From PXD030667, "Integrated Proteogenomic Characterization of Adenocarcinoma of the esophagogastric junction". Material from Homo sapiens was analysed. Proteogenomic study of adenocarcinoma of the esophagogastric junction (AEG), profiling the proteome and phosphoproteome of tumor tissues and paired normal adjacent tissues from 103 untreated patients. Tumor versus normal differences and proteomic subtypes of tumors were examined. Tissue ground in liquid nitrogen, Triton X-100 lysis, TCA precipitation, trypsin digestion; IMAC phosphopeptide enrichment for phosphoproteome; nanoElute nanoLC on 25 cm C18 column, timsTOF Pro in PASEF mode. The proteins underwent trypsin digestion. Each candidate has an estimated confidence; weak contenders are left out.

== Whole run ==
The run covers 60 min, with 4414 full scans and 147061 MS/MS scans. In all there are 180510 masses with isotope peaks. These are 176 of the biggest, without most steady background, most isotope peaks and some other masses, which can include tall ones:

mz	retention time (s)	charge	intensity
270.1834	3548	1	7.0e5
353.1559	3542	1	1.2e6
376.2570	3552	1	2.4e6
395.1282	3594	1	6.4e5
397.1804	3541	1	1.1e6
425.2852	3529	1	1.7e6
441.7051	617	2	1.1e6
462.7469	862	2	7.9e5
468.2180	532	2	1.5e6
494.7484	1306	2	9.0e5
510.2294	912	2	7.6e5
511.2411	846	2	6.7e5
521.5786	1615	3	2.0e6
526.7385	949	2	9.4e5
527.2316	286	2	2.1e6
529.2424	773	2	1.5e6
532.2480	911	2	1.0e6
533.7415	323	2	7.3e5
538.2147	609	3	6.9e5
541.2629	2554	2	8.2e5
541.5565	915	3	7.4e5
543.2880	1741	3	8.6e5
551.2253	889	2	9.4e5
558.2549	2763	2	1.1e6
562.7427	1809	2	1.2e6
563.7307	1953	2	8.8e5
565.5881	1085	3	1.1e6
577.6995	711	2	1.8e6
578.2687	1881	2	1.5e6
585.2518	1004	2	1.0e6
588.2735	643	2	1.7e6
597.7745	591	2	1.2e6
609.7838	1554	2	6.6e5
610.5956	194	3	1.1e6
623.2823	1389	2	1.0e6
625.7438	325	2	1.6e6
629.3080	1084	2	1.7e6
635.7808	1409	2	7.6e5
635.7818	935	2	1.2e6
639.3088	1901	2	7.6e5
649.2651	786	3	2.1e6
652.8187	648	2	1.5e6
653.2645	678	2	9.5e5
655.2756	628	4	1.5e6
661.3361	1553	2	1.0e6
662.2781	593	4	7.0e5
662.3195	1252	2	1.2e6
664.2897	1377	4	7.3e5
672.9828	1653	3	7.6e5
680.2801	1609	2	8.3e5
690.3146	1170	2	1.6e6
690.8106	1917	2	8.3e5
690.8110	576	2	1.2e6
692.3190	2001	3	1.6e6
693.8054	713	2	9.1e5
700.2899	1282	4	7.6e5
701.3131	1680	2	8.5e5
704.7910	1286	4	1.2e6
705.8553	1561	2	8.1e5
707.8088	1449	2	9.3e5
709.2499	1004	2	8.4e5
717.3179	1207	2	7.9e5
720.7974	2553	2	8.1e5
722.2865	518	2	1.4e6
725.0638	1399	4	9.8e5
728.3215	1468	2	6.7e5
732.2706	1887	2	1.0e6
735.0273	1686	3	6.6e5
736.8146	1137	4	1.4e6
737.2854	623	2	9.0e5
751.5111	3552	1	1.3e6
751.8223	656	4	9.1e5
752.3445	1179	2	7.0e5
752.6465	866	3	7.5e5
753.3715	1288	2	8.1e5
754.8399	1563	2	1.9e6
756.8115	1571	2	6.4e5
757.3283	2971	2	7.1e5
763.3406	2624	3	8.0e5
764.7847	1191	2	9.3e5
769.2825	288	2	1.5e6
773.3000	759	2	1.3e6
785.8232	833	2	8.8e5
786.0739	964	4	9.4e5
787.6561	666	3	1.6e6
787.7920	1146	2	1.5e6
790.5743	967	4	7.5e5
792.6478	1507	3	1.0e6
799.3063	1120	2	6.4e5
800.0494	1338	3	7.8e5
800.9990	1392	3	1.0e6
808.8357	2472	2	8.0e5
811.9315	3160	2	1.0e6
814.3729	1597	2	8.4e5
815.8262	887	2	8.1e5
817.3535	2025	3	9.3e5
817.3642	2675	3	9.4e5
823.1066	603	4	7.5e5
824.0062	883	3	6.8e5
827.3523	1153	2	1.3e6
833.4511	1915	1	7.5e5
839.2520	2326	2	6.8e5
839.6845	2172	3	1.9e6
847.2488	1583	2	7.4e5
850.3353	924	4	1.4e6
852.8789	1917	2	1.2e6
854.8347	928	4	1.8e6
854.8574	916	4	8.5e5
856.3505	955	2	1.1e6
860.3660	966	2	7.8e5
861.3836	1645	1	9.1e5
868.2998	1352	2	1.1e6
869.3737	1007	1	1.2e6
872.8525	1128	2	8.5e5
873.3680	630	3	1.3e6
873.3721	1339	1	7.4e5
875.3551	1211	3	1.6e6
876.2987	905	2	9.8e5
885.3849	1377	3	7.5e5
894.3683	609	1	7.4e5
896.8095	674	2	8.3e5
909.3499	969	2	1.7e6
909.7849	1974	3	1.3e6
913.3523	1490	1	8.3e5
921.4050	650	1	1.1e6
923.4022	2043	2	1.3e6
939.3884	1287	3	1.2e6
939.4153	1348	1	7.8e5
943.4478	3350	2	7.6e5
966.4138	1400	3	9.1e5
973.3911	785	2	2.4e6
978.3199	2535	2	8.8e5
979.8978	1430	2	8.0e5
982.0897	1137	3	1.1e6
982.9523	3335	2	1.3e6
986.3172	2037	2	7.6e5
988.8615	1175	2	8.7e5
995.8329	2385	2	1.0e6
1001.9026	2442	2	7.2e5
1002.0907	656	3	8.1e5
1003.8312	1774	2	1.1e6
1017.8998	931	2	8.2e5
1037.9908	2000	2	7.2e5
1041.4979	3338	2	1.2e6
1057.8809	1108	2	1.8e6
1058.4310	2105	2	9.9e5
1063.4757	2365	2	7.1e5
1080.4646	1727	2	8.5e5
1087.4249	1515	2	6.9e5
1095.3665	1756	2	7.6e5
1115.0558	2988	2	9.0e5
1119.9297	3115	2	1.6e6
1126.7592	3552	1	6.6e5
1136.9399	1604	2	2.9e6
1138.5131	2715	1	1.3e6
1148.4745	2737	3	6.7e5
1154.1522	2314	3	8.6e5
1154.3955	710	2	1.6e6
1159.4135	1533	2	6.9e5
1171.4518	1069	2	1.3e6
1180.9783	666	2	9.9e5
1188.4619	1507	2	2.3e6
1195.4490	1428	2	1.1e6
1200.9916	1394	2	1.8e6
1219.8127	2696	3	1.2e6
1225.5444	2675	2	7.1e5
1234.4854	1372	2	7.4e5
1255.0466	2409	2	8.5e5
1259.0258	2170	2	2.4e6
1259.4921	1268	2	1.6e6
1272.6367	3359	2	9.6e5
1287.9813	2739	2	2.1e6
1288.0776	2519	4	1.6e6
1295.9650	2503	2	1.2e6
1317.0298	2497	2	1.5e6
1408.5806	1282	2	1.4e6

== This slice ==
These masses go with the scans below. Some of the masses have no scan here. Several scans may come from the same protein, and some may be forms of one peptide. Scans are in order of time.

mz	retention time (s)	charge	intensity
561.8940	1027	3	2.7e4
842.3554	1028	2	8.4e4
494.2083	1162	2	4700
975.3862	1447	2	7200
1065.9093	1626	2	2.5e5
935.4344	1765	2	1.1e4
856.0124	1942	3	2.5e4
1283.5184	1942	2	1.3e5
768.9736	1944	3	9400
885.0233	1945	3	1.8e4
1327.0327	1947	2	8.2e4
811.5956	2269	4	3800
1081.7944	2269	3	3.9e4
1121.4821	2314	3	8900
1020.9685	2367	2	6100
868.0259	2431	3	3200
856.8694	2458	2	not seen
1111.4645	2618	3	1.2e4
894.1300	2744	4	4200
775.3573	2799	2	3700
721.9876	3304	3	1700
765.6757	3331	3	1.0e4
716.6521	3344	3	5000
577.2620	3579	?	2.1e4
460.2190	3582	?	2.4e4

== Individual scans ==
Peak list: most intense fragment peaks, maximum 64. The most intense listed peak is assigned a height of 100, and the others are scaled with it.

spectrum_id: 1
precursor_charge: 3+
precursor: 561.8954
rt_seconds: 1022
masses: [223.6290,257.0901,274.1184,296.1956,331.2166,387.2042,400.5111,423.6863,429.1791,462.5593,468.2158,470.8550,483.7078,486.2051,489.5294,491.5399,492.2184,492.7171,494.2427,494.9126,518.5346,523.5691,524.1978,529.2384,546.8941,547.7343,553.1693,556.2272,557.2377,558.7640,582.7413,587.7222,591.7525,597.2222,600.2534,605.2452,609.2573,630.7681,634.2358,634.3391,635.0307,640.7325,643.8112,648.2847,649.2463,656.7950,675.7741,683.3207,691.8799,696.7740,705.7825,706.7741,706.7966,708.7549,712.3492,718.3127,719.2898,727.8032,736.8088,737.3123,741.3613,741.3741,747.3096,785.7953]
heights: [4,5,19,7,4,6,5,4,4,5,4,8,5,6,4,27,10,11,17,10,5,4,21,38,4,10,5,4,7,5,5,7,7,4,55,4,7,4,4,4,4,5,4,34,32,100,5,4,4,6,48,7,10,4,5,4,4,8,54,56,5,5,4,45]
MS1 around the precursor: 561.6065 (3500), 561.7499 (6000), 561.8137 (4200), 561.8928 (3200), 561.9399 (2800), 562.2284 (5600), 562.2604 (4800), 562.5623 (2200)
Suggested sequence: LC(cam)LSEHS(ph)SEDDRR [65%]; or LC(cam)LSEHSS(ph)EDDRR [30%]
Positional isomers that this scan does not fully resolve.
Source protein: Reversion-inducing cysteine-rich protein with Kazal motifs (RECK, O95980)
Assignments for the first candidate:
m/z 331.2166: y(2)
m/z 223.6290: y(3)++
m/z 649.2463: y(10)++
m/z 705.7825: y(11)++
m/z 470.8550: y(11)+++
m/z 785.7953: y(12)++
m/z 524.1978: y(12)+++
m/z 274.1184: b(2)
m/z 387.2042: b(3)
m/z 423.6863: y(7)-H3PO4++
m/z 492.2184: y(8)-H3PO4++
m/z 597.2222: y(9)-NH3++
m/z 600.2534: y(10)-H3PO4++
m/z 640.7325: y(10)-NH3++
m/z 656.7950: y(11)-H3PO4++
m/z 696.7740: y(11)-H2O++
m/z 736.8088: y(12)-H3PO4++
m/z 529.2384: prec-H3PO4+++
m/z 556.2272: prec-NH3+++
m/z 492.7171: y(8)-H3PO4++ isotope
m/z 737.3123: y(12)-H3PO4++ isotope

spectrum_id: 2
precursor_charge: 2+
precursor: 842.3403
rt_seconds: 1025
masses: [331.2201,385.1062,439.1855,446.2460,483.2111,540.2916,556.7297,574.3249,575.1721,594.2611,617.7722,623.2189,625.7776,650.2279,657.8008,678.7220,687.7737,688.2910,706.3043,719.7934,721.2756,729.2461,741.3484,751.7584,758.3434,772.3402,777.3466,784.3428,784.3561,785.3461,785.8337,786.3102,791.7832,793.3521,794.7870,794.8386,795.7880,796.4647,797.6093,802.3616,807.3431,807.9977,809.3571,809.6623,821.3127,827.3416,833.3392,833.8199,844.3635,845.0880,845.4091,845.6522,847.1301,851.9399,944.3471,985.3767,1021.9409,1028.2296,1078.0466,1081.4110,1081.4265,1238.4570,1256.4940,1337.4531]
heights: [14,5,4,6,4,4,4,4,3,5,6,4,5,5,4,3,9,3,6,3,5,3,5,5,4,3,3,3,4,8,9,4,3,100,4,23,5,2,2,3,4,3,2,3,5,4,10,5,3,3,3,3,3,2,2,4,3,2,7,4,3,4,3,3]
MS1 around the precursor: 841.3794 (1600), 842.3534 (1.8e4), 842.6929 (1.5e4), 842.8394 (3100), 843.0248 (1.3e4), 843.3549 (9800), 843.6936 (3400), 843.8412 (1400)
Suggested sequence: LC(cam)LSEHS(ph)SEDDRR [85%]; or LC(cam)LSEHSS(ph)EDDRR [10%]
Positional isomers that this scan does not fully resolve.
Source protein: Reversion-inducing cysteine-rich protein with Kazal motifs (RECK, O95980)
Assignments for the first candidate:
m/z 331.2201: y(2)
m/z 446.2460: y(3)
m/z 777.3466: y(6)
m/z 944.3471: y(7)
m/z 1081.4110: y(8)
m/z 1238.4570: b(10)
m/z 556.7297: y(9)-H3PO4++
m/z 809.3571: b(7)-H3PO4
m/z 706.3043: b(12)-H3PO4++
m/z 793.3521: prec-H3PO4++
m/z 833.3392: prec-H2O++
m/z 833.8199: prec-NH3++

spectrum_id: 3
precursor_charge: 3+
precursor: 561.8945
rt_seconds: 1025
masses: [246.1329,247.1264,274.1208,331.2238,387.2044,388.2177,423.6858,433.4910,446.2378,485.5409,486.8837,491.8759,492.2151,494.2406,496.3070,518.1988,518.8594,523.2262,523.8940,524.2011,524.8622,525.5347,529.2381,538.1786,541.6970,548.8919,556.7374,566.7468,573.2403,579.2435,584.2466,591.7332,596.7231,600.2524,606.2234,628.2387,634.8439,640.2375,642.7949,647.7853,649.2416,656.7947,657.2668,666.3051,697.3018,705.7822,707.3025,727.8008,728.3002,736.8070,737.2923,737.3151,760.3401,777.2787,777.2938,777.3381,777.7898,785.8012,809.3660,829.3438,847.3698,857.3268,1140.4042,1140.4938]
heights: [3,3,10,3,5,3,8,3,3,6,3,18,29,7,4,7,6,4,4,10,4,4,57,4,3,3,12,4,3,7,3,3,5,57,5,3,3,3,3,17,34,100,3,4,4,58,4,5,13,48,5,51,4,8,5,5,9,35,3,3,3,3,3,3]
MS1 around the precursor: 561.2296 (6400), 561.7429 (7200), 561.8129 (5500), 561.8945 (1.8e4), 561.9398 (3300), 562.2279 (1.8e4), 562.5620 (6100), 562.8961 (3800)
Suggested sequence: LC(cam)LSEHS(ph)SEDDRR [75%]; or LC(cam)LSEHSS(ph)EDDRR [20%]
Positional isomers that this scan does not fully resolve.
Source protein: Reversion-inducing cysteine-rich protein with Kazal motifs (RECK, O95980)
Assignments for the first candidate:
m/z 777.3381: y(6)
m/z 649.2416: y(10)++
m/z 705.7822: y(11)++
m/z 785.8012: y(12)++
m/z 524.2011: y(12)+++
m/z 274.1208: b(2)
m/z 387.2044: b(3)
m/z 423.6858: y(7)-H3PO4++
m/z 492.2151: y(8)-H3PO4++
m/z 556.7374: y(9)-H3PO4++
m/z 596.7231: y(9)-H2O++
m/z 600.2524: y(10)-H3PO4++
m/z 640.2375: y(10)-H2O++
m/z 656.7947: y(11)-H3PO4++
m/z 736.8070: y(12)-H3PO4++
m/z 529.2381: prec-H3PO4+++
m/z 737.3151: y(12)-H3PO4++ isotope

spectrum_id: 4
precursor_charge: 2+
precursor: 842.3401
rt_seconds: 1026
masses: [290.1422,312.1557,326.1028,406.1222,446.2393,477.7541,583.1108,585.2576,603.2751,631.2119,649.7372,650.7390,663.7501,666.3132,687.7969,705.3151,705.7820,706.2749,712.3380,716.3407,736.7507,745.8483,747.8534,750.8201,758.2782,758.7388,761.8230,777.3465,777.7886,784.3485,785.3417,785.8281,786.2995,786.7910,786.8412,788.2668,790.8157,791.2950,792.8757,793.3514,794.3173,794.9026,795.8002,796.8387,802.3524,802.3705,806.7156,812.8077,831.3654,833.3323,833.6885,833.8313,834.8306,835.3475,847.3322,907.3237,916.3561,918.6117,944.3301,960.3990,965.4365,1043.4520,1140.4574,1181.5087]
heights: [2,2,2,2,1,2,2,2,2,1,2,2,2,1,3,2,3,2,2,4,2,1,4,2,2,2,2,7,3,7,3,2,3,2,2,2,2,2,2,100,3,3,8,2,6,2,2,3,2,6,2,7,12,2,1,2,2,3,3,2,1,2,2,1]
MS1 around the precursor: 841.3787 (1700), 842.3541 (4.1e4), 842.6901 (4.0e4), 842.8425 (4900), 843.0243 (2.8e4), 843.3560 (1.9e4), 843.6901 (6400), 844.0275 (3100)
The same precursor as scan 2 and at about the same time. Recurring here: scan 2's y(3), y(6) and y(7).
Suggested sequence: LC(cam)LSEHS(ph)SEDDRR [70%]; or LC(cam)LS(ph)EHSSEDDRR [20%]
Positional isomers that this scan does not fully resolve.
Source protein: Reversion-inducing cysteine-rich protein with Kazal motifs (RECK, O95980)
Assignments for the first candidate:
m/z 446.2393: y(3)
m/z 777.3465: y(6)
m/z 944.3301: y(7)
m/z 705.7820: y(11)++
m/z 603.2751: b(5)
m/z 907.3237: b(7)
m/z 585.2576: b(5)-H2O
m/z 1140.4574: b(10)-H3PO4
m/z 793.3514: prec-H3PO4++
m/z 833.3323: prec-H2O++
m/z 833.8313: prec-NH3++

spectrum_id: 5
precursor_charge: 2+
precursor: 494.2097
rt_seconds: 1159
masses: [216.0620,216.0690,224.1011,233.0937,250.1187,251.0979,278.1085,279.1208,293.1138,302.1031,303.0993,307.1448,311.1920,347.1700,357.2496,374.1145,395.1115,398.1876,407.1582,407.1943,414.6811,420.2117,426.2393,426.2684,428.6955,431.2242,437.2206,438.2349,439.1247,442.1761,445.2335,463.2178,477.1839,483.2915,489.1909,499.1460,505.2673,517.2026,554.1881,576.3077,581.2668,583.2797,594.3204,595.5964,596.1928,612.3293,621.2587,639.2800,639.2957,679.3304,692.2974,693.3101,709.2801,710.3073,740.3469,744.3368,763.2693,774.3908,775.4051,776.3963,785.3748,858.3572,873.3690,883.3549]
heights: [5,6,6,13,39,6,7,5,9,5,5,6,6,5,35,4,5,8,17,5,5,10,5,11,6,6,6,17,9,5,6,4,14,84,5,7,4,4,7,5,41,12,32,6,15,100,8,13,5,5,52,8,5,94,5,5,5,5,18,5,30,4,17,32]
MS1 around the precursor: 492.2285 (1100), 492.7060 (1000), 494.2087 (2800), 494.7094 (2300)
Suggested sequence: NYEGS(ph)PIK [99%]
Source protein: Nucleophosmin (NPM1, P06748)
Assignments:
m/z 357.2496: y(3)
m/z 581.2668: y(5)
m/z 710.3073: y(6)
m/z 873.3690: y(7)
m/z 278.1085: b(2)
m/z 407.1582: b(3)
m/z 426.2684: y(4)-H3PO4
m/z 483.2915: y(5)-H3PO4
m/z 612.3293: y(6)-H3PO4
m/z 692.2974: y(6)-H2O
m/z 775.4051: y(7)-H3PO4
m/z 250.1187: a(2)
m/z 293.1138: internal YE

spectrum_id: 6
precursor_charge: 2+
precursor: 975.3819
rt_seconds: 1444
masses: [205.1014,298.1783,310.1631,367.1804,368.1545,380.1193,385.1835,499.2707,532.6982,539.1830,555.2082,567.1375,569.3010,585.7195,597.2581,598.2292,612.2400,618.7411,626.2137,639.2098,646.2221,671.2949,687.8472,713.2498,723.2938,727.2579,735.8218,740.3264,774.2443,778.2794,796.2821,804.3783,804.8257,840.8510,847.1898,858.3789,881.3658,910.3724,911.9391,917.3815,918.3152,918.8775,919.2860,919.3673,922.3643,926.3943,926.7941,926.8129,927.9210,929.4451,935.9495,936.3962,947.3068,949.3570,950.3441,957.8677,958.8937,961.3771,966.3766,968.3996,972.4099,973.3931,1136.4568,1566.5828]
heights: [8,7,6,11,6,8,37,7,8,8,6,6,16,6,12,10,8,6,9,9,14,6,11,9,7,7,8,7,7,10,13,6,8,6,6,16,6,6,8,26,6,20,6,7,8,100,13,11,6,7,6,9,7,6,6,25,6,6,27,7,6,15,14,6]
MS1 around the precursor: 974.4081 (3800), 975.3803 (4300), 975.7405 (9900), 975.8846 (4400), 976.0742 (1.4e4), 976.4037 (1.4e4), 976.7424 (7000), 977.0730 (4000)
Suggested sequence: KQS(ph)DSSTYDC(cam)EAITQH [85%]; or KQSDS(ph)STYDC(cam)EAITQH [10%]
Positional isomers that this scan does not fully resolve.
Source protein: Membrane-associated phosphatidylinositol transfer protein 3 (PITPNM3, Q9BZ71)
Assignments for the first candidate:
m/z 385.1835: y(3)
m/z 569.3010: y(5)
m/z 858.3789: y(7)
m/z 973.3931: y(8)
m/z 1136.4568: y(9)
m/z 539.1830: b(4)
m/z 626.2137: b(5)
m/z 713.2498: b(6)
m/z 368.1545: y(3)-NH3
m/z 796.2821: b(7)-H2O
m/z 926.3943: prec-H3PO4++
m/z 966.3766: prec-H2O++

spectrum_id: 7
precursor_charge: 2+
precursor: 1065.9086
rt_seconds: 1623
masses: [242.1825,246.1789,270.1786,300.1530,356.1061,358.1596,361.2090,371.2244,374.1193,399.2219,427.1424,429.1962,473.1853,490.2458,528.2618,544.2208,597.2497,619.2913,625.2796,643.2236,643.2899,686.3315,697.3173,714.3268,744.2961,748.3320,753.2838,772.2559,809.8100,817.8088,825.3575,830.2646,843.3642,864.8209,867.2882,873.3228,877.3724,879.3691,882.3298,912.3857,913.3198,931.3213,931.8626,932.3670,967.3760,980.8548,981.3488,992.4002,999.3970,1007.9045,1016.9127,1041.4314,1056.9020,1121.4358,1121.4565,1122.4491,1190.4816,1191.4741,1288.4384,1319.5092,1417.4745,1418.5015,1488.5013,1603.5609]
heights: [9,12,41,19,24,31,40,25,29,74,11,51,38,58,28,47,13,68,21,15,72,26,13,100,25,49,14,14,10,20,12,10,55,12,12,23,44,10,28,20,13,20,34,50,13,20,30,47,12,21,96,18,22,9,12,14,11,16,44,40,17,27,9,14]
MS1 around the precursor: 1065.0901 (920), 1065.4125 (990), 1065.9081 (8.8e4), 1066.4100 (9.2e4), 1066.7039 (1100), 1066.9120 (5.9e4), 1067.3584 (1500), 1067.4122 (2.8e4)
Suggested sequence: VAVEEDAES(ph)EDEEEEDVK [99%]
Source protein: Nucleophosmin (NPM1, P06748)
Assignments:
m/z 246.1789: y(2)
m/z 361.2090: y(3)
m/z 490.2458: y(4)
m/z 619.2913: y(5)
m/z 748.3320: y(6)
m/z 877.3724: y(7)
m/z 992.4002: y(8)
m/z 1121.4565: y(9)
m/z 1288.4384: y(10)
m/z 1417.4745: y(11)
m/z 1488.5013: y(12)
m/z 1603.5609: y(13)
m/z 931.3213: y(15)++
m/z 980.8548: y(16)++
m/z 270.1786: b(3)
m/z 399.2219: b(4)
m/z 528.2618: b(5)
m/z 643.2899: b(6)
m/z 714.3268: b(7)
m/z 843.3642: b(8)
m/z 1190.4816: y(10)-H3PO4
m/z 1319.5092: y(11)-H3PO4
m/z 753.2838: y(13)-H3PO4++
m/z 817.8088: y(14)-H3PO4++
m/z 882.3298: y(15)-H3PO4++
m/z 931.8626: y(16)-H3PO4++
m/z 967.3760: y(17)-H3PO4++
m/z 625.2796: b(6)-H2O
m/z 825.3575: b(8)-H2O
m/z 912.3857: b(9)-H3PO4
m/z 1041.4314: b(10)-H3PO4
m/z 242.1825: a(3)
m/z 371.2244: a(4)
m/z 686.3315: a(7)
m/z 1016.9127: prec-H3PO4++
m/z 1056.9020: prec-H2O++
m/z 300.1530: internal AVE
m/z 356.1061: internal EED-H2O
m/z 358.1596: internal VEE
m/z 374.1193: internal EED
m/z 429.1962: internal AVEE
m/z 473.1853: internal VEED
m/z 932.3670: y(16)-H3PO4++ isotope
m/z 981.3488: y(16)++ isotope

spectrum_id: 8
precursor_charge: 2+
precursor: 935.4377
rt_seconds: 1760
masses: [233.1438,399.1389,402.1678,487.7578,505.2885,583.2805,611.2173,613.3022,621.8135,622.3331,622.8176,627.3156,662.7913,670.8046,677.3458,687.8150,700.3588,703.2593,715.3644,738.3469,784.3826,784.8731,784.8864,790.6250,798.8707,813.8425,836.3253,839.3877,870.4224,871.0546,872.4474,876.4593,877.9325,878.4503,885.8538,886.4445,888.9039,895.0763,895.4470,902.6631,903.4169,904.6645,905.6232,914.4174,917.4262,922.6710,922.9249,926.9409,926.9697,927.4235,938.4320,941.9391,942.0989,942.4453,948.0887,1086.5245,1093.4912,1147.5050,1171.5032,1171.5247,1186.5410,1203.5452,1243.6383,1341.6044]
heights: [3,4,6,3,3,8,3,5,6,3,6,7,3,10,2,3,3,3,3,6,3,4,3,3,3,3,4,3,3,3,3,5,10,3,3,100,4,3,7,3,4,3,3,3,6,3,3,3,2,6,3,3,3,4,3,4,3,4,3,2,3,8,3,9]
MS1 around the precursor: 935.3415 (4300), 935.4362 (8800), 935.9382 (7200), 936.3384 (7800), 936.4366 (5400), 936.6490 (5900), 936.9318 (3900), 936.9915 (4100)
Suggested sequence: (ac)-MEVKPPPGRPQPDS(ph)GR [99%]
Source protein: Heterogeneous nuclear ribonucleoprotein A3 (HNRNPA3, P51991)
Assignments:
m/z 399.1389: y(3)
m/z 611.2173: y(5)
m/z 836.3253: y(7)
m/z 670.8046: y(12)++
m/z 784.3826: y(14)++
m/z 402.1678: b(3)
m/z 627.3156: b(5)
m/z 878.4503: b(8)
m/z 738.3469: y(7)-H3PO4
m/z 621.8135: b(11)-NH3++
m/z 839.3877: b(15)-H2O++
m/z 886.4445: prec-H3PO4++
m/z 505.2885: internal PPPGR
m/z 784.8864: y(14)++ isotope

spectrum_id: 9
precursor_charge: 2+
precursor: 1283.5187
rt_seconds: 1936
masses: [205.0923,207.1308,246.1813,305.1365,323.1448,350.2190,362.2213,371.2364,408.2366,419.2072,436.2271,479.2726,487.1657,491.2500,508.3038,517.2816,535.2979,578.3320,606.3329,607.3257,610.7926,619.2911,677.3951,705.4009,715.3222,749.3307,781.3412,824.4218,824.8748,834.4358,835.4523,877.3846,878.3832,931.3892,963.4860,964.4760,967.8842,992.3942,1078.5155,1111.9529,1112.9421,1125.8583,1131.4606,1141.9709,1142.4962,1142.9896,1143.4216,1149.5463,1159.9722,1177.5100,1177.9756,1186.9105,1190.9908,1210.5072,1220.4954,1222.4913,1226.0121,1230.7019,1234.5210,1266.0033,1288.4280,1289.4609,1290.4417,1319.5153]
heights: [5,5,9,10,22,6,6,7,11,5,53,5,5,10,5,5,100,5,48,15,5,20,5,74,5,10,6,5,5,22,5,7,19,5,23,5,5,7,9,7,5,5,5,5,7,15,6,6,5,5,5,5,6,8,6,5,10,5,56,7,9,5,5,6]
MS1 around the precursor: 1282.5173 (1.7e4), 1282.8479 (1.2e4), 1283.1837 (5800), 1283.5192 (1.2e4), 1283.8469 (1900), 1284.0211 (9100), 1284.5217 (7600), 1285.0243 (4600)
Compared with scan 7, the neutral mass is about 435.22 Da heavier. The peaks in common include that scan's y(2), y(5), y(7), y(8) and y(10). Moved by the same mass: scan 7's b(3) to 705.4009 (b(7) here), b(4) to 834.4358 (b(8) here), b(5) to 963.4860 (b(9) here), b(6) to 1078.5155 (b(10) here), b(7) to 1149.5463 (b(11) here).
Suggested sequence: GQHLVAVEEDAES(ph)EDEEEEDVK [99%]
Source protein: Nucleophosmin (NPM1, P06748)
Assignments:
m/z 246.1813: y(2)
m/z 619.2911: y(5)
m/z 877.3846: y(7)
m/z 992.3942: y(8)
m/z 1288.4280: y(10)
m/z 1190.9908: y(20)++
m/z 323.1448: b(3)
m/z 436.2271: b(4)
m/z 535.2979: b(5)
m/z 606.3329: b(6)
m/z 705.4009: b(7)
m/z 834.4358: b(8)
m/z 963.4860: b(9)
m/z 1078.5155: b(10)
m/z 1149.5463: b(11)
m/z 1319.5153: y(11)-H3PO4
m/z 1141.9709: y(20)-H3PO4++
m/z 305.1365: b(3)-H2O
m/z 419.2072: b(4)-NH3
m/z 517.2816: b(5)-H2O
m/z 1111.9529: b(20)-H3PO4++
m/z 408.2366: a(4)
m/z 1234.5210: prec-H3PO4++
m/z 350.2190: internal HLV

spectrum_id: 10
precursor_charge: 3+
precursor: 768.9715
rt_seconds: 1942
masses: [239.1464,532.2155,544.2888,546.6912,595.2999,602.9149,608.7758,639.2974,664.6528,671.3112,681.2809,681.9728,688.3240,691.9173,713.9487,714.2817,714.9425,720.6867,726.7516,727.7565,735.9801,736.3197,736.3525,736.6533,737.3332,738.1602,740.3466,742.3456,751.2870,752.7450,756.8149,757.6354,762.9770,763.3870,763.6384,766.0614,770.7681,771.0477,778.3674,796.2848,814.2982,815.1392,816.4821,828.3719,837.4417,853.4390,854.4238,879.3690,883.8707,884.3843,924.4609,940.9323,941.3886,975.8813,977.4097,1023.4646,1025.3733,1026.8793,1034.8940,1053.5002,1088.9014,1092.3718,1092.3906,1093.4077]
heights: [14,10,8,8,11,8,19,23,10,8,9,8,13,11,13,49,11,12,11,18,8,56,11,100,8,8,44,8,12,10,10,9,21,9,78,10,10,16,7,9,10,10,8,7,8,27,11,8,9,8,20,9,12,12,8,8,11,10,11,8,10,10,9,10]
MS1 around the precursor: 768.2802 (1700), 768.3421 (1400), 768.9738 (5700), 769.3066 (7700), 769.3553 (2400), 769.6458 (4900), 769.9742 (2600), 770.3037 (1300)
Suggested sequence: KQS(ph)DSSTYDC(cam)EAITQHHAF [85%]; or KQSDS(ph)STYDC(cam)EAITQHHAF [10%]
Positional isomers that this scan does not fully resolve.
Source protein: Membrane-associated phosphatidylinositol transfer protein 3 (PITPNM3, Q9BZ71)
Assignments for the first candidate:
m/z 639.2974: y(5)
m/z 740.3466: y(6)
m/z 853.4390: y(7)
m/z 924.4609: y(8)
m/z 1053.5002: y(9)
m/z 883.8707: y(15)++
m/z 941.3886: y(16)++
m/z 1088.9014: y(18)++
m/z 814.2982: b(7)
m/z 1092.3906: b(9)
m/z 546.6912: b(9)++
m/z 726.7516: b(12)++
m/z 1034.8940: b(17)++
m/z 975.8813: y(17)-H3PO4++
m/z 239.1464: b(2)-H2O
m/z 796.2848: b(7)-H2O
m/z 879.3690: b(8)-H3PO4
m/z 736.3197: prec-H3PO4+++
m/z 762.9770: prec-H2O+++
m/z 736.6533: prec-H3PO4+++ isotope

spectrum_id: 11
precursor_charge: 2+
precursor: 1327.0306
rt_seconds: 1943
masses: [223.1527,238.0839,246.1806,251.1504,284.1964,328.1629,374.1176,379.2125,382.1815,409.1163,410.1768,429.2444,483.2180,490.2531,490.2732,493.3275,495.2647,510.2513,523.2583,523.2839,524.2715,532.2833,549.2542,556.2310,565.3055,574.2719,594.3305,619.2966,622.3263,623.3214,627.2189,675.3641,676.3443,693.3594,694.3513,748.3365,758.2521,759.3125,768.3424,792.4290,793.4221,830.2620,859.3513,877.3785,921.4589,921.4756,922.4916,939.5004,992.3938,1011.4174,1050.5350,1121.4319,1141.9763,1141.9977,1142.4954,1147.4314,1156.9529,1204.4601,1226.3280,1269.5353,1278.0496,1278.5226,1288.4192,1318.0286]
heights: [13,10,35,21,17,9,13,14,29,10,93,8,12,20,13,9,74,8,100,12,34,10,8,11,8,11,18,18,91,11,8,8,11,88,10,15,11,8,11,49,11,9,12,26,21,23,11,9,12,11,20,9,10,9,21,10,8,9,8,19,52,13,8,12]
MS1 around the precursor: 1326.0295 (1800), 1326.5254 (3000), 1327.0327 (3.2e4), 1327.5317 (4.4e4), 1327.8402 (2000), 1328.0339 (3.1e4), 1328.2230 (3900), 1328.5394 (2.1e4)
Relative to scan 9, the neutral mass is about 87.02 Da heavier. Shared peaks include scan 9's y(2), y(5), y(7) and y(8). Moved by the same mass: that scan's b(3) to 410.1768 (b(4) here), b(4) to 523.2583 (b(5) here), b(5) to 622.3263 (b(6) here), b(6) to 693.3594 (b(7) here), b(7) to 792.4290 (b(8) here).
Suggested sequence: SGQHLVAVEEDAES(ph)EDEEEEDVK [99%]
Source protein: Nucleophosmin (NPM1, P06748)
Assignments:
m/z 246.1806: y(2)
m/z 490.2531: y(4)
m/z 619.2966: y(5)
m/z 748.3365: y(6)
m/z 877.3785: y(7)
m/z 992.3938: y(8)
m/z 1121.4319: y(9)
m/z 410.1768: b(4)
m/z 523.2583: b(5)
m/z 622.3263: b(6)
m/z 693.3594: b(7)
m/z 792.4290: b(8)
m/z 921.4756: b(9)
m/z 1050.5350: b(10)
m/z 1204.4601: b(21)++
m/z 859.3513: y(7)-H2O
m/z 1141.9977: y(20)-H3PO4++
m/z 675.3641: b(7)-H2O
m/z 676.3443: b(7)-NH3
m/z 574.2719: b(11)-H2O++
m/z 382.1815: a(4)
m/z 495.2647: a(5)
m/z 594.3305: a(6)
m/z 1278.0496: prec-H3PO4++
m/z 1318.0286: prec-H2O++
m/z 223.1527: internal HL-CO
m/z 251.1504: internal HL
m/z 284.1964: internal LVA
m/z 374.1176: internal EED
m/z 1142.4954: y(20)-H3PO4++ isotope

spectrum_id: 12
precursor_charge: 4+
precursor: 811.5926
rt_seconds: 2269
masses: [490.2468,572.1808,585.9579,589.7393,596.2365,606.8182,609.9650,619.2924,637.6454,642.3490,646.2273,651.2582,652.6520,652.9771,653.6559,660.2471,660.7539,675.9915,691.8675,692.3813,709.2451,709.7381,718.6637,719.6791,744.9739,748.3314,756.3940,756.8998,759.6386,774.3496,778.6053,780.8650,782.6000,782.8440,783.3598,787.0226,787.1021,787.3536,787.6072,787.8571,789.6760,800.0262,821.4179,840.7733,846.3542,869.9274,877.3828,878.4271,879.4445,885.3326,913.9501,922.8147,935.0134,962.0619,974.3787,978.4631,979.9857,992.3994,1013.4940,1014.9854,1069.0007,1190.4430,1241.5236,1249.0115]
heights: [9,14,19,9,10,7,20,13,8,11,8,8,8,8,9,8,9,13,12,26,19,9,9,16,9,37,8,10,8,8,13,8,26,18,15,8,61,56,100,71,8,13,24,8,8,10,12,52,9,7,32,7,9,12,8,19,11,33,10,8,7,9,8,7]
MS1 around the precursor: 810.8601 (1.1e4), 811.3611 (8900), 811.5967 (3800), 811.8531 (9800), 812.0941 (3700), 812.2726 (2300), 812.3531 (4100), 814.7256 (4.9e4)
Against scan 11, the neutral mass is about 590.29 Da heavier. Recurring here: that scan's y(4), y(5), y(6), y(7) and y(8).
Suggested sequence: SGPVHISGQHLVAVEEDAES(ph)EDEEEEDVK [90%]
Source protein: Nucleophosmin (NPM1, P06748)
Assignments:
m/z 490.2468: y(4)
m/z 619.2924: y(5)
m/z 748.3314: y(6)
m/z 877.3828: y(7)
m/z 992.3994: y(8)
m/z 709.2451: y(11)++
m/z 606.8182: b(12)++
m/z 642.3490: b(13)++
m/z 691.8675: b(14)++
m/z 756.3940: b(15)++
m/z 878.4271: b(17)++
m/z 585.9579: b(17)+++
m/z 913.9501: b(18)++
m/z 978.4631: b(19)++
m/z 652.6520: b(19)+++
m/z 789.6760: b(22)+++
m/z 974.3787: y(8)-H2O
m/z 1190.4430: y(10)-H3PO4
m/z 660.2471: y(11)-H3PO4++
m/z 922.8147: y(15)-NH3++
m/z 869.9274: b(17)-NH3++
m/z 787.1021: prec-H3PO4++++
m/z 660.7539: y(11)-H3PO4++ isotope
m/z 756.8998: b(15)++ isotope
m/z 787.3536: prec-H3PO4++++ isotope
m/z 787.6072: prec-H3PO4++++ 2nd isotope
m/z 787.8571: prec-H3PO4++++ 3rd isotope

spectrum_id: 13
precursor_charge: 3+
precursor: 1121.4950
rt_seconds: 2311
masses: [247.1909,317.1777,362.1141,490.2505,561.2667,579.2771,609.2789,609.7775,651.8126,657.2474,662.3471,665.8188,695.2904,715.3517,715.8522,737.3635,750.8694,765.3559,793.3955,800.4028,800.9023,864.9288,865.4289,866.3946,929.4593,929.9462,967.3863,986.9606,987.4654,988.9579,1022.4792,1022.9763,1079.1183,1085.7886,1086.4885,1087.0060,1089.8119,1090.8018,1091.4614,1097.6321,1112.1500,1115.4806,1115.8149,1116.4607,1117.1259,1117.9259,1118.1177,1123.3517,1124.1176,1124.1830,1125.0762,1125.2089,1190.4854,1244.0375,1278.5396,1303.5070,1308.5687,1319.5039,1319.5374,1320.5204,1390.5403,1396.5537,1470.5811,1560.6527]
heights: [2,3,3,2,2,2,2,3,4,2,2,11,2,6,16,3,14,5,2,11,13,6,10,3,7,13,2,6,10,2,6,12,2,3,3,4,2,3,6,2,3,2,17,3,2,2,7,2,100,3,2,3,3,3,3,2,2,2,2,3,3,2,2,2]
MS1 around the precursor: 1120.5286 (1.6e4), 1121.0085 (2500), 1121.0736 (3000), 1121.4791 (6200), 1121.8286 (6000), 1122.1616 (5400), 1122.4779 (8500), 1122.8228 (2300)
Suggested sequence: C(cam)GSGPVHISGQHLVAVEEDAES(-h2o)EDEEEEDVK [20%]; or C(cam)GSGPVHISGQHLVAVEEDAESED(-h2o)EEEEDVK [5%]
Positional isomers that this scan does not fully resolve.
Source protein: Nucleophosmin (NPM1, P06748), if the peptide is right
Assignments for the first candidate:
m/z 490.2505: y(4)
m/z 1190.4854: y(10)
m/z 1319.5039: y(11)
m/z 1390.5403: y(12)
m/z 967.3863: y(17)++
m/z 362.1141: b(4)
m/z 695.2904: b(7)
m/z 609.2789: b(12)++
m/z 665.8188: b(13)++
m/z 715.3517: b(14)++
m/z 750.8694: b(15)++
m/z 800.4028: b(16)++
m/z 864.9288: b(17)++
m/z 929.4593: b(18)++
m/z 986.9606: b(19)++
m/z 1022.4792: b(20)++
m/z 1087.0060: b(21)++
m/z 1115.4806: prec-H2O+++
m/z 1115.8149: prec-NH3+++
m/z 609.7775: b(12)++ isotope
m/z 800.9023: b(16)++ isotope
m/z 865.4289: b(17)++ isotope
m/z 987.4654: b(19)++ isotope
m/z 1022.9763: b(20)++ isotope

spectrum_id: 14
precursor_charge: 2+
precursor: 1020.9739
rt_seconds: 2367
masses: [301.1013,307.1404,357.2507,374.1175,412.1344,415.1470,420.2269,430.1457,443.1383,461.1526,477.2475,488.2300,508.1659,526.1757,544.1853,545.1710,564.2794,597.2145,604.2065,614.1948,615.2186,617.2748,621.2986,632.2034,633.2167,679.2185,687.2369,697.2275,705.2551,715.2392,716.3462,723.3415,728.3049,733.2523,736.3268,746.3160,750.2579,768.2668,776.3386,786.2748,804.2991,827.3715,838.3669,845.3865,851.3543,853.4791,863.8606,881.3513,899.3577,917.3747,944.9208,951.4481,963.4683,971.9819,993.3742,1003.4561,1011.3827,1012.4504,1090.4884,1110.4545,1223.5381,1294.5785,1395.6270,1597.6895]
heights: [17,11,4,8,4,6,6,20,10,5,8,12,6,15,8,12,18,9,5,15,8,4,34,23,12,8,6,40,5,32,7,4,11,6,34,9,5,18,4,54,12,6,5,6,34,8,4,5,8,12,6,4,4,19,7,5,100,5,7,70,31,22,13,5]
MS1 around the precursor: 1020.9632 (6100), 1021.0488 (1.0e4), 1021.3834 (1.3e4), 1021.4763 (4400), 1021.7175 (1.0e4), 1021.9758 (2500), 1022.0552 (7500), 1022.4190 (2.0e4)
Suggested sequence: LSKS(ph)NIDISSGLEDEEPK [50%]; or LS(ph)KSNIDISSGLEDEEPK [40%]
Positional isomers that this scan does not fully resolve.
Source protein: Membrane-associated phosphatidylinositol transfer protein 3 (PITPNM3, Q9BZ71)
Assignments for the first candidate:
m/z 617.2748: y(5)
m/z 746.3160: y(6)
m/z 1003.4561: y(9)
m/z 1090.4884: y(10)
m/z 716.3462: y(13)++
m/z 723.3415: b(6)
m/z 838.3669: b(7)
m/z 951.4481: b(8)
m/z 728.3049: y(6)-H2O
m/z 853.4791: b(8)-H3PO4
m/z 971.9819: prec-H3PO4++
m/z 1012.4504: prec-NH3++
Likely co-fragmented peptide: C(cam)EEETTALVC(cam)DNGSGLC(cam)K, charge 2, m/z 1021.93; its peaks: y(2) 307.1404, y(3) 420.2269, y(4) 477.2475, y(5) 564.2794, y(6) 621.2986, b(6) 750.2579

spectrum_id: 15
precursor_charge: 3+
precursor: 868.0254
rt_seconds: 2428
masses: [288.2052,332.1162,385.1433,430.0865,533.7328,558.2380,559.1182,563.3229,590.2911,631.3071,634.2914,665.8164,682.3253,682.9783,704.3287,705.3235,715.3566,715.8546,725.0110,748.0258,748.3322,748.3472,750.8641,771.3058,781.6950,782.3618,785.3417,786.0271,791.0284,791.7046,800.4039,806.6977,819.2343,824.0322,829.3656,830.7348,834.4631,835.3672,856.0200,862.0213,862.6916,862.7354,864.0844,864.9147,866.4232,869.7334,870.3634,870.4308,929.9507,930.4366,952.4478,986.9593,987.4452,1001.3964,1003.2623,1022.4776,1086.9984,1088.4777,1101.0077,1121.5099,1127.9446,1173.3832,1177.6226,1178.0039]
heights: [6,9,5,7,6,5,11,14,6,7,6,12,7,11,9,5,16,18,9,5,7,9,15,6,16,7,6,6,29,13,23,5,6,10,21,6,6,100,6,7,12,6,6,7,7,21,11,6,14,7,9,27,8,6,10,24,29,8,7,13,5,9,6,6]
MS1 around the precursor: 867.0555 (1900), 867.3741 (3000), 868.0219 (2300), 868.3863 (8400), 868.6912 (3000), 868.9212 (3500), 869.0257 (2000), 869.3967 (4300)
Suggested sequence: C(cam)GSGPVHISGQHLVAVEEDAES(ph)ED [90%]
Source protein: Nucleophosmin (NPM1, P06748)
Assignments:
m/z 430.0865: y(3)
m/z 559.1182: y(4)
m/z 1003.2623: y(8)
m/z 1173.3832: y(10)
m/z 558.2380: b(6)
m/z 952.4478: b(10)
m/z 665.8164: b(13)++
m/z 715.3566: b(14)++
m/z 750.8641: b(15)++
m/z 800.4039: b(16)++
m/z 864.9147: b(17)++
m/z 986.9593: b(19)++
m/z 1022.4776: b(20)++
m/z 1086.9984: b(21)++
m/z 1121.5099: b(22)-H3PO4++
m/z 835.3672: prec-H3PO4+++
m/z 862.0213: prec-H2O+++
m/z 715.8546: b(14)++ isotope

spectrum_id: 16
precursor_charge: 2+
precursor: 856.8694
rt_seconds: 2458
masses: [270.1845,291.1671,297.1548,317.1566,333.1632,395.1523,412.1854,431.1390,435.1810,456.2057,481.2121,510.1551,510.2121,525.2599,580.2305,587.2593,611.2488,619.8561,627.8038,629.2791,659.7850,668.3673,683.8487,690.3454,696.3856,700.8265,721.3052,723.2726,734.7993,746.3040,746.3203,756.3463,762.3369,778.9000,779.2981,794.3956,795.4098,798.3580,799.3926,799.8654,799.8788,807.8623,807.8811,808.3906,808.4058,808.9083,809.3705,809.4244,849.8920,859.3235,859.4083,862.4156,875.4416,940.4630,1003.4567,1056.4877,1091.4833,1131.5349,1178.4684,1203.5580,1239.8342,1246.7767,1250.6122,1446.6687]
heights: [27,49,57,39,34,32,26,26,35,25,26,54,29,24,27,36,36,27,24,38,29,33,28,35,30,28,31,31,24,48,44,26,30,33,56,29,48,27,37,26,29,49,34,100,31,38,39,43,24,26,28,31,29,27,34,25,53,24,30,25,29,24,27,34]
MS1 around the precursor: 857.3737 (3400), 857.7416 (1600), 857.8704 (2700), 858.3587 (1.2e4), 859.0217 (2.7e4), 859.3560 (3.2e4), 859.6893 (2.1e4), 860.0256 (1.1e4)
Suggested sequence: S(ph)NIDISSGLEDEEPK [85%]
Source protein: Membrane-associated phosphatidylinositol transfer protein 3 (PITPNM3, Q9BZ71)
Assignments:
m/z 746.3203: y(6)
m/z 859.4083: y(7)
m/z 1003.4567: y(9)
m/z 1203.5580: y(11)
m/z 510.1551: b(4)
m/z 297.1548: b(3)-H3PO4
m/z 412.1854: b(4)-H3PO4
m/z 525.2599: b(5)-H3PO4
m/z 779.2981: b(7)-H2O
m/z 756.3463: b(8)-H3PO4
m/z 807.8811: prec-H3PO4++

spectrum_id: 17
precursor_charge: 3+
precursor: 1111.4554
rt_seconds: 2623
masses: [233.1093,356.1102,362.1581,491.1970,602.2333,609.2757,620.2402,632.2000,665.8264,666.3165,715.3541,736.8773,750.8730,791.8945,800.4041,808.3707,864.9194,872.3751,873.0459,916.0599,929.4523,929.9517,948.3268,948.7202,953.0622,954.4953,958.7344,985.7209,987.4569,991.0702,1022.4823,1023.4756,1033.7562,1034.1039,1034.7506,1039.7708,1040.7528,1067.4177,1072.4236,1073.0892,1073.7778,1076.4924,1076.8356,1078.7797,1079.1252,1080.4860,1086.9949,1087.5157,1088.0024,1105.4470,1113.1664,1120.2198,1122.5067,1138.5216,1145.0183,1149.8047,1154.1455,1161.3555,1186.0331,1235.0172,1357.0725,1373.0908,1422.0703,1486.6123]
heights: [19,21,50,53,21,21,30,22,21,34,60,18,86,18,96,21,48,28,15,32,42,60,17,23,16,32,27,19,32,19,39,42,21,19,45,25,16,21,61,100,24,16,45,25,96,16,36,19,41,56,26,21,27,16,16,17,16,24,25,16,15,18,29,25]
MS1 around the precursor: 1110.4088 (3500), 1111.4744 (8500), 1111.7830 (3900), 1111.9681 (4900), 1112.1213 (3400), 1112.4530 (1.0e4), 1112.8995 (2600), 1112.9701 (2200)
Against scan 15, this peptide measures about 730.29 Da heavier. The peaks in common include scan 15's b(13)++, b(14)++, b(15)++, b(16)++, b(17)++, b(20)++ and b(21)++.
Suggested sequence: C(cam)GSGPVHISGQHLVAVEEDAES(ph)EDEEEEDV [99%]
Source protein: Nucleophosmin (NPM1, P06748)
Assignments:
m/z 233.1093: y(2)
m/z 362.1581: y(3)
m/z 491.1970: y(4)
m/z 620.2402: y(5)
m/z 808.3707: b(8)
m/z 1080.4860: b(11)
m/z 609.2757: b(12)++
m/z 665.8264: b(13)++
m/z 715.3541: b(14)++
m/z 750.8730: b(15)++
m/z 800.4041: b(16)++
m/z 864.9194: b(17)++
m/z 929.4523: b(18)++
m/z 1022.4823: b(20)++
m/z 1086.9949: b(21)++
m/z 1235.0172: b(23)++
m/z 1357.0725: b(25)++
m/z 602.2333: y(5)-H2O
m/z 791.8945: b(16)-NH3++
m/z 1186.0331: b(23)-H3PO4++
m/z 1078.7797: prec-H3PO4+++
m/z 1105.4470: prec-H2O+++
m/z 929.9517: b(18)++ isotope

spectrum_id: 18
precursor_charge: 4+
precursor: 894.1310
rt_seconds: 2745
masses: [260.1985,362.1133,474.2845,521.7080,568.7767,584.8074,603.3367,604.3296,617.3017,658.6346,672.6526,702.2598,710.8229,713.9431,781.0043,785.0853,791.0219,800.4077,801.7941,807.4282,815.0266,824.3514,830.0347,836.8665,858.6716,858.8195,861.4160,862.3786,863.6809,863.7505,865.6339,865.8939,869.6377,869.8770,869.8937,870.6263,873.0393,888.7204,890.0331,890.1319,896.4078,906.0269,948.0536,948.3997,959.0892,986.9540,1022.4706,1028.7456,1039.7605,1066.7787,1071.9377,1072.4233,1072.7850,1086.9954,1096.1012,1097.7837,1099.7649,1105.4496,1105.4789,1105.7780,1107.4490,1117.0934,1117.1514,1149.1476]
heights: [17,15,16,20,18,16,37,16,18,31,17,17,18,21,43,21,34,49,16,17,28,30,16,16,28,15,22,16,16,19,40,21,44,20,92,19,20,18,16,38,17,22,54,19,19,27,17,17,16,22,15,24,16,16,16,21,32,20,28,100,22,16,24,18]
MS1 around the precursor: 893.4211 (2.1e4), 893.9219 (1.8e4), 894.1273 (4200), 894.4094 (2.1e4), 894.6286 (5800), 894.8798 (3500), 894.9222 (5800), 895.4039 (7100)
Compared with scan 17, the neutral mass is about 241.15 Da heavier. Shared peaks include that scan's b(16)++, b(20)++ and b(21)++.
Suggested sequence: C(cam)GSGPVHISGQHLVAVEEDAES(ph)EDEEEEDVKL [85%]
Source protein: Nucleophosmin (NPM1, P06748)
Assignments:
m/z 260.1985: y(2)
m/z 474.2845: y(4)
m/z 603.3367: y(5)
m/z 861.4160: y(7)
m/z 1105.4789: y(9)
m/z 858.8195: y(14)++
m/z 362.1133: b(4)
m/z 800.4077: b(16)++
m/z 986.9540: b(19)++
m/z 1022.4706: b(20)++
m/z 1086.9954: b(21)++
m/z 948.0536: b(26)+++
m/z 1072.4233: b(29)+++
m/z 1105.4496: b(30)+++
m/z 869.6377: prec-H3PO4++++
m/z 869.8937: prec-H3PO4++++ isotope

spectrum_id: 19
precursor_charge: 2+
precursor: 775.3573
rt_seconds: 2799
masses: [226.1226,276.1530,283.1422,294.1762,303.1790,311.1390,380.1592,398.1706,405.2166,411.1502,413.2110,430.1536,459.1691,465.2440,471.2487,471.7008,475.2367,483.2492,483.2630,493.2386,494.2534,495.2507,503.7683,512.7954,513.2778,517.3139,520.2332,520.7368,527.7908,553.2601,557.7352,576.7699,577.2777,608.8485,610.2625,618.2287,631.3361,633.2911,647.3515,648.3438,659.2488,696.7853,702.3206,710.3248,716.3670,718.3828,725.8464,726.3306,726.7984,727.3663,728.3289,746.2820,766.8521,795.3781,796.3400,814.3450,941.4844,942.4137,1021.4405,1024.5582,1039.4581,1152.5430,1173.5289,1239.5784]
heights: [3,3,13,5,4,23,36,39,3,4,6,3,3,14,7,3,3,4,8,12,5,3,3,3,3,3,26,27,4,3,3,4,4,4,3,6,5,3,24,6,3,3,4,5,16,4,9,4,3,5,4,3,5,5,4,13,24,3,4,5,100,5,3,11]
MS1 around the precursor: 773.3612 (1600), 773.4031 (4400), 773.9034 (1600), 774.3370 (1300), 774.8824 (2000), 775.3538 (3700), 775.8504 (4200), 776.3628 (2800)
Suggested sequence: FYSLPQS(ph)PQQFK [99%]
Source protein: Aspartate--tRNA ligase, mitochondrial (DARS2, Q6PI48)
Assignments:
m/z 294.1762: y(2)
m/z 647.3515: y(5)
m/z 814.3450: y(6)
m/z 942.4137: y(7)
m/z 471.7008: y(7)++
m/z 1039.4581: y(8)
m/z 520.2332: y(8)++
m/z 1152.5430: y(9)
m/z 576.7699: y(9)++
m/z 1239.5784: y(10)
m/z 311.1390: b(2)
m/z 398.1706: b(3)
m/z 405.2166: y(3)-NH3
m/z 716.3670: y(6)-H3PO4
m/z 796.3400: y(6)-H2O
m/z 941.4844: y(8)-H3PO4
m/z 1021.4405: y(8)-H2O
m/z 471.2487: y(8)-H3PO4++
m/z 527.7908: y(9)-H3PO4++
m/z 380.1592: b(3)-H2O
m/z 493.2386: b(4)-H2O
m/z 283.1422: a(2)
m/z 766.8521: prec-NH3++
m/z 618.2287: internal PQS(ph)PQ
m/z 746.2820: internal PQS(ph)PQQ
m/z 520.7368: y(8)++ isotope

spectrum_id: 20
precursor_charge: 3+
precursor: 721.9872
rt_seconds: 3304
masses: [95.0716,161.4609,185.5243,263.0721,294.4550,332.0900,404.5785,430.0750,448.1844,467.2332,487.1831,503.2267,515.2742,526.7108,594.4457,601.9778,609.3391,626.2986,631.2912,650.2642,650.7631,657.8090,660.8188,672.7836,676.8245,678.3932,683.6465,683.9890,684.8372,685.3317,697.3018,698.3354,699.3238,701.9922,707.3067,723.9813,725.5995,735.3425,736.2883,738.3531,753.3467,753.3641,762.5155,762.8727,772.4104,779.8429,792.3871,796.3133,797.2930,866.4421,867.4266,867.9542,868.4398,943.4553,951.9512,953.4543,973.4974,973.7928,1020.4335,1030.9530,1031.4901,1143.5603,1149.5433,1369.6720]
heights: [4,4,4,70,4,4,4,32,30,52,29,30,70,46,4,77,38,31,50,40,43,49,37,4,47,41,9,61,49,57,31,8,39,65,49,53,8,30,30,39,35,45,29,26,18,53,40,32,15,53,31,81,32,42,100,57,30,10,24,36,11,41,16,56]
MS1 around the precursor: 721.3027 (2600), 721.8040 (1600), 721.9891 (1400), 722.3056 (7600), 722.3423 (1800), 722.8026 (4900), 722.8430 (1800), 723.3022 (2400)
Suggested sequence: DM(ox)S(ph)PLRPQNYLFGC(cam)ELK [99%]
Source protein: Nucleophosmin (NPM1, P06748)
Assignments:
m/z 753.3641: y(6)
m/z 866.4421: y(7)
m/z 1143.5603: y(9)
m/z 684.8372: y(11)++
m/z 762.8727: y(12)++
m/z 867.9542: y(14)++
m/z 263.0721: b(2)
m/z 430.0750: b(3)
m/z 796.3133: b(6)
m/z 779.8429: b(12)++
m/z 735.3425: y(6)-H2O
m/z 332.0900: b(3)-H3PO4
m/z 698.3354: b(6)-H3PO4
m/z 697.3018: b(11)-H2O++
m/z 503.2267: internal PQNY

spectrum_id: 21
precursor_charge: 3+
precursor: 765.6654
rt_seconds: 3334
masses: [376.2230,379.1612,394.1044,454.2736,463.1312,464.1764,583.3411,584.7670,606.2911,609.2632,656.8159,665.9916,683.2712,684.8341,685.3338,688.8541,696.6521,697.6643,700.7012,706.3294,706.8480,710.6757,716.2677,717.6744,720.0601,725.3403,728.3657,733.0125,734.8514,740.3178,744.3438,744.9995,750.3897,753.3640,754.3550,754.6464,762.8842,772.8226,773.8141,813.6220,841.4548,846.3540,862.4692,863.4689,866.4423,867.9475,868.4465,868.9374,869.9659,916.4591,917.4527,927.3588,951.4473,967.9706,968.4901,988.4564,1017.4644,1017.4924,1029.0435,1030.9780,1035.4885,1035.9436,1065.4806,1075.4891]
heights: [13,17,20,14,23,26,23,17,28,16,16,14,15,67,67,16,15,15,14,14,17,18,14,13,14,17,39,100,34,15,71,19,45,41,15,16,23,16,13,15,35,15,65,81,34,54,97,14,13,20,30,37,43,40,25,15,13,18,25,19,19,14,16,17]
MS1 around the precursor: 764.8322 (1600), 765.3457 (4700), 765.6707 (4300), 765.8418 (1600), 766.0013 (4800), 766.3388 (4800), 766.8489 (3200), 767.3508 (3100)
Relative to scan 20, the neutral mass is about 131.03 Da heavier. Recurring here: that scan's y(6), y(7), y(11)++, y(12)++ and y(14)++. Moved by the same mass: that scan's b(2) to 394.1044 (b(3) here), b(6) to 927.3588 (b(7) here).
Suggested sequence: M(ox)DMS(ph)PLRPQNYLFGC(cam)ELK [60%]; or MDM(ox)S(ph)PLRPQNYLFGC(cam)ELK [40%]
Positional isomers that this scan does not fully resolve.
Source protein: Nucleophosmin (NPM1, P06748)
Assignments for the first candidate:
m/z 606.2911: y(5)
m/z 753.3640: y(6)
m/z 866.4423: y(7)
m/z 684.8341: y(11)++
m/z 762.8842: y(12)++
m/z 867.9475: y(14)++
m/z 951.4473: y(15)++
m/z 394.1044: b(3)
m/z 927.3588: b(7)
m/z 464.1764: b(7)++
m/z 967.9706: y(16)-H3PO4++
m/z 1065.4806: y(17)-H2O++
m/z 463.1312: b(4)-H3PO4
m/z 584.7670: b(10)-H3PO4++
m/z 733.0125: prec-H3PO4+++
m/z 685.3338: y(11)++ isotope
m/z 868.4465: y(14)++ isotope

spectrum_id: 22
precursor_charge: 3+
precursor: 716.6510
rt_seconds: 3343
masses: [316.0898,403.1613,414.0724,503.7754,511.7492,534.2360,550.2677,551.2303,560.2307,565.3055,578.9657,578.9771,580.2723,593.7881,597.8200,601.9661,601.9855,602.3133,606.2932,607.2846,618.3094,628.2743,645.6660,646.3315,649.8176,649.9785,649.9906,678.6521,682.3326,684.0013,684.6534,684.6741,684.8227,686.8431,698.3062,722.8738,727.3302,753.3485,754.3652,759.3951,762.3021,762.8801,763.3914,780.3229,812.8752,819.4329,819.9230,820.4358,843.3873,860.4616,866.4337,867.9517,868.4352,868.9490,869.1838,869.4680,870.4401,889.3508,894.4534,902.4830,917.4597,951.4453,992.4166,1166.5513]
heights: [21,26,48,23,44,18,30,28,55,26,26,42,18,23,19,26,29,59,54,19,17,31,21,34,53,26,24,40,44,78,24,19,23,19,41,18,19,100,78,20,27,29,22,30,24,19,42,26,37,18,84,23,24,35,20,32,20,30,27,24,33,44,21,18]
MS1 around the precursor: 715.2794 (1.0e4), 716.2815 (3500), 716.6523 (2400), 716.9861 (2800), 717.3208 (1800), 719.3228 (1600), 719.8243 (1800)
Relative to scan 20, this peptide measures about 16.01 Da lighter. The peaks in common include that scan's y(6), y(7), y(11)++, y(12)++ and y(14)++. Shifted by that mass: scan 20's b(3) to 414.0724, b(6) to 780.3229.
Suggested sequence: DMS(ph)PLRPQNYLFGC(cam)ELK [99%]
Source protein: Nucleophosmin (NPM1, P06748)
Assignments:
m/z 606.2932: y(5)
m/z 753.3485: y(6)
m/z 866.4337: y(7)
m/z 684.8227: y(11)++
m/z 762.8801: y(12)++
m/z 819.4329: y(13)++
m/z 867.9517: y(14)++
m/z 578.9657: y(14)+++
m/z 951.4453: y(15)++
m/z 414.0724: b(3)
m/z 780.3229: b(6)
m/z 560.2307: b(9)++
m/z 698.3062: b(11)++
m/z 754.3652: y(12)-NH3++
m/z 316.0898: b(3)-H3PO4
m/z 682.3326: b(6)-H3PO4
m/z 762.3021: b(6)-H2O
m/z 551.2303: b(9)-H2O++
m/z 992.4166: b(16)-H2O++
m/z 684.0013: prec-H3PO4+++
m/z 403.1613: internal C(cam)EL

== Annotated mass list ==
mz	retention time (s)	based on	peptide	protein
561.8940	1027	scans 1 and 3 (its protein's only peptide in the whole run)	LC(cam)LSEHS(ph)SEDDRR (site uncertain)	RECK (rests on one peptide)
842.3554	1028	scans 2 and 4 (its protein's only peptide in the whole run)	LC(cam)LSEHS(ph)SEDDRR (site uncertain)	RECK (rests on one peptide)
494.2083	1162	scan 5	NYEGS(ph)PIK	NPM1
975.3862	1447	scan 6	KQS(ph)DSSTYDC(cam)EAITQH (site uncertain)	PITPNM3
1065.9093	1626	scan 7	VAVEEDAES(ph)EDEEEEDVK	NPM1
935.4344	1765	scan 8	(ac)-MEVKPPPGRPQPDS(ph)GR	HNRNPA3
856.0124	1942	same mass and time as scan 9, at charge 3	GQHLVAVEEDAES(ph)EDEEEEDVK	NPM1
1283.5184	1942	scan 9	GQHLVAVEEDAES(ph)EDEEEEDVK	NPM1
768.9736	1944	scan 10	KQS(ph)DSSTYDC(cam)EAITQHHAF (site uncertain)	PITPNM3
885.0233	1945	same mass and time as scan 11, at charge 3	SGQHLVAVEEDAES(ph)EDEEEEDVK	NPM1
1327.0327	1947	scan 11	SGQHLVAVEEDAES(ph)EDEEEEDVK	NPM1
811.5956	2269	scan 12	SGPVHISGQHLVAVEEDAES(ph)EDEEEEDVK	NPM1
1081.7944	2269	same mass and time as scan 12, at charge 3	SGPVHISGQHLVAVEEDAES(ph)EDEEEEDVK	NPM1
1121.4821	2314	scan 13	C(cam)GSGPVHISGQHLVAVEEDAES(-h2o)EDEEEEDVK (only a guess)	NPM1, if the peptide is right
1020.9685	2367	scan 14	LSKS(ph)NIDISSGLEDEEPK (site uncertain)	PITPNM3
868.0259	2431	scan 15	C(cam)GSGPVHISGQHLVAVEEDAES(ph)ED	NPM1
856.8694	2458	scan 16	S(ph)NIDISSGLEDEEPK	PITPNM3
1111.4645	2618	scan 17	C(cam)GSGPVHISGQHLVAVEEDAES(ph)EDEEEEDV	NPM1
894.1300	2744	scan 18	C(cam)GSGPVHISGQHLVAVEEDAES(ph)EDEEEEDVKL	NPM1
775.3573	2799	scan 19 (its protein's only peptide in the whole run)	FYSLPQS(ph)PQQFK	DARS2 (rests on one peptide)
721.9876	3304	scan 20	DM(ox)S(ph)PLRPQNYLFGC(cam)ELK	NPM1
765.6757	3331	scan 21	M(ox)DMS(ph)PLRPQNYLFGC(cam)ELK (site uncertain)	NPM1
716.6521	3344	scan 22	DMS(ph)PLRPQNYLFGC(cam)ELK	NPM1
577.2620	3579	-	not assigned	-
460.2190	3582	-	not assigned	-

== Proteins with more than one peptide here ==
- Scans 5, 7, 9, 11, 12, 15, 17, 18, 20, 21 and 22: 10 peptides of Nucleophosmin (NPM1, P06748). These scans cover residues 7-24, 66-73 and 104-135 of its 294 residues. Scan 13 may belong here too.
- Scans 6, 10, 14 and 16: 4 peptides of Membrane-associated phosphatidylinositol transfer protein 3 (PITPNM3, Q9BZ71). These scans cover residues 318-335 and 341-359 of its 974 residues.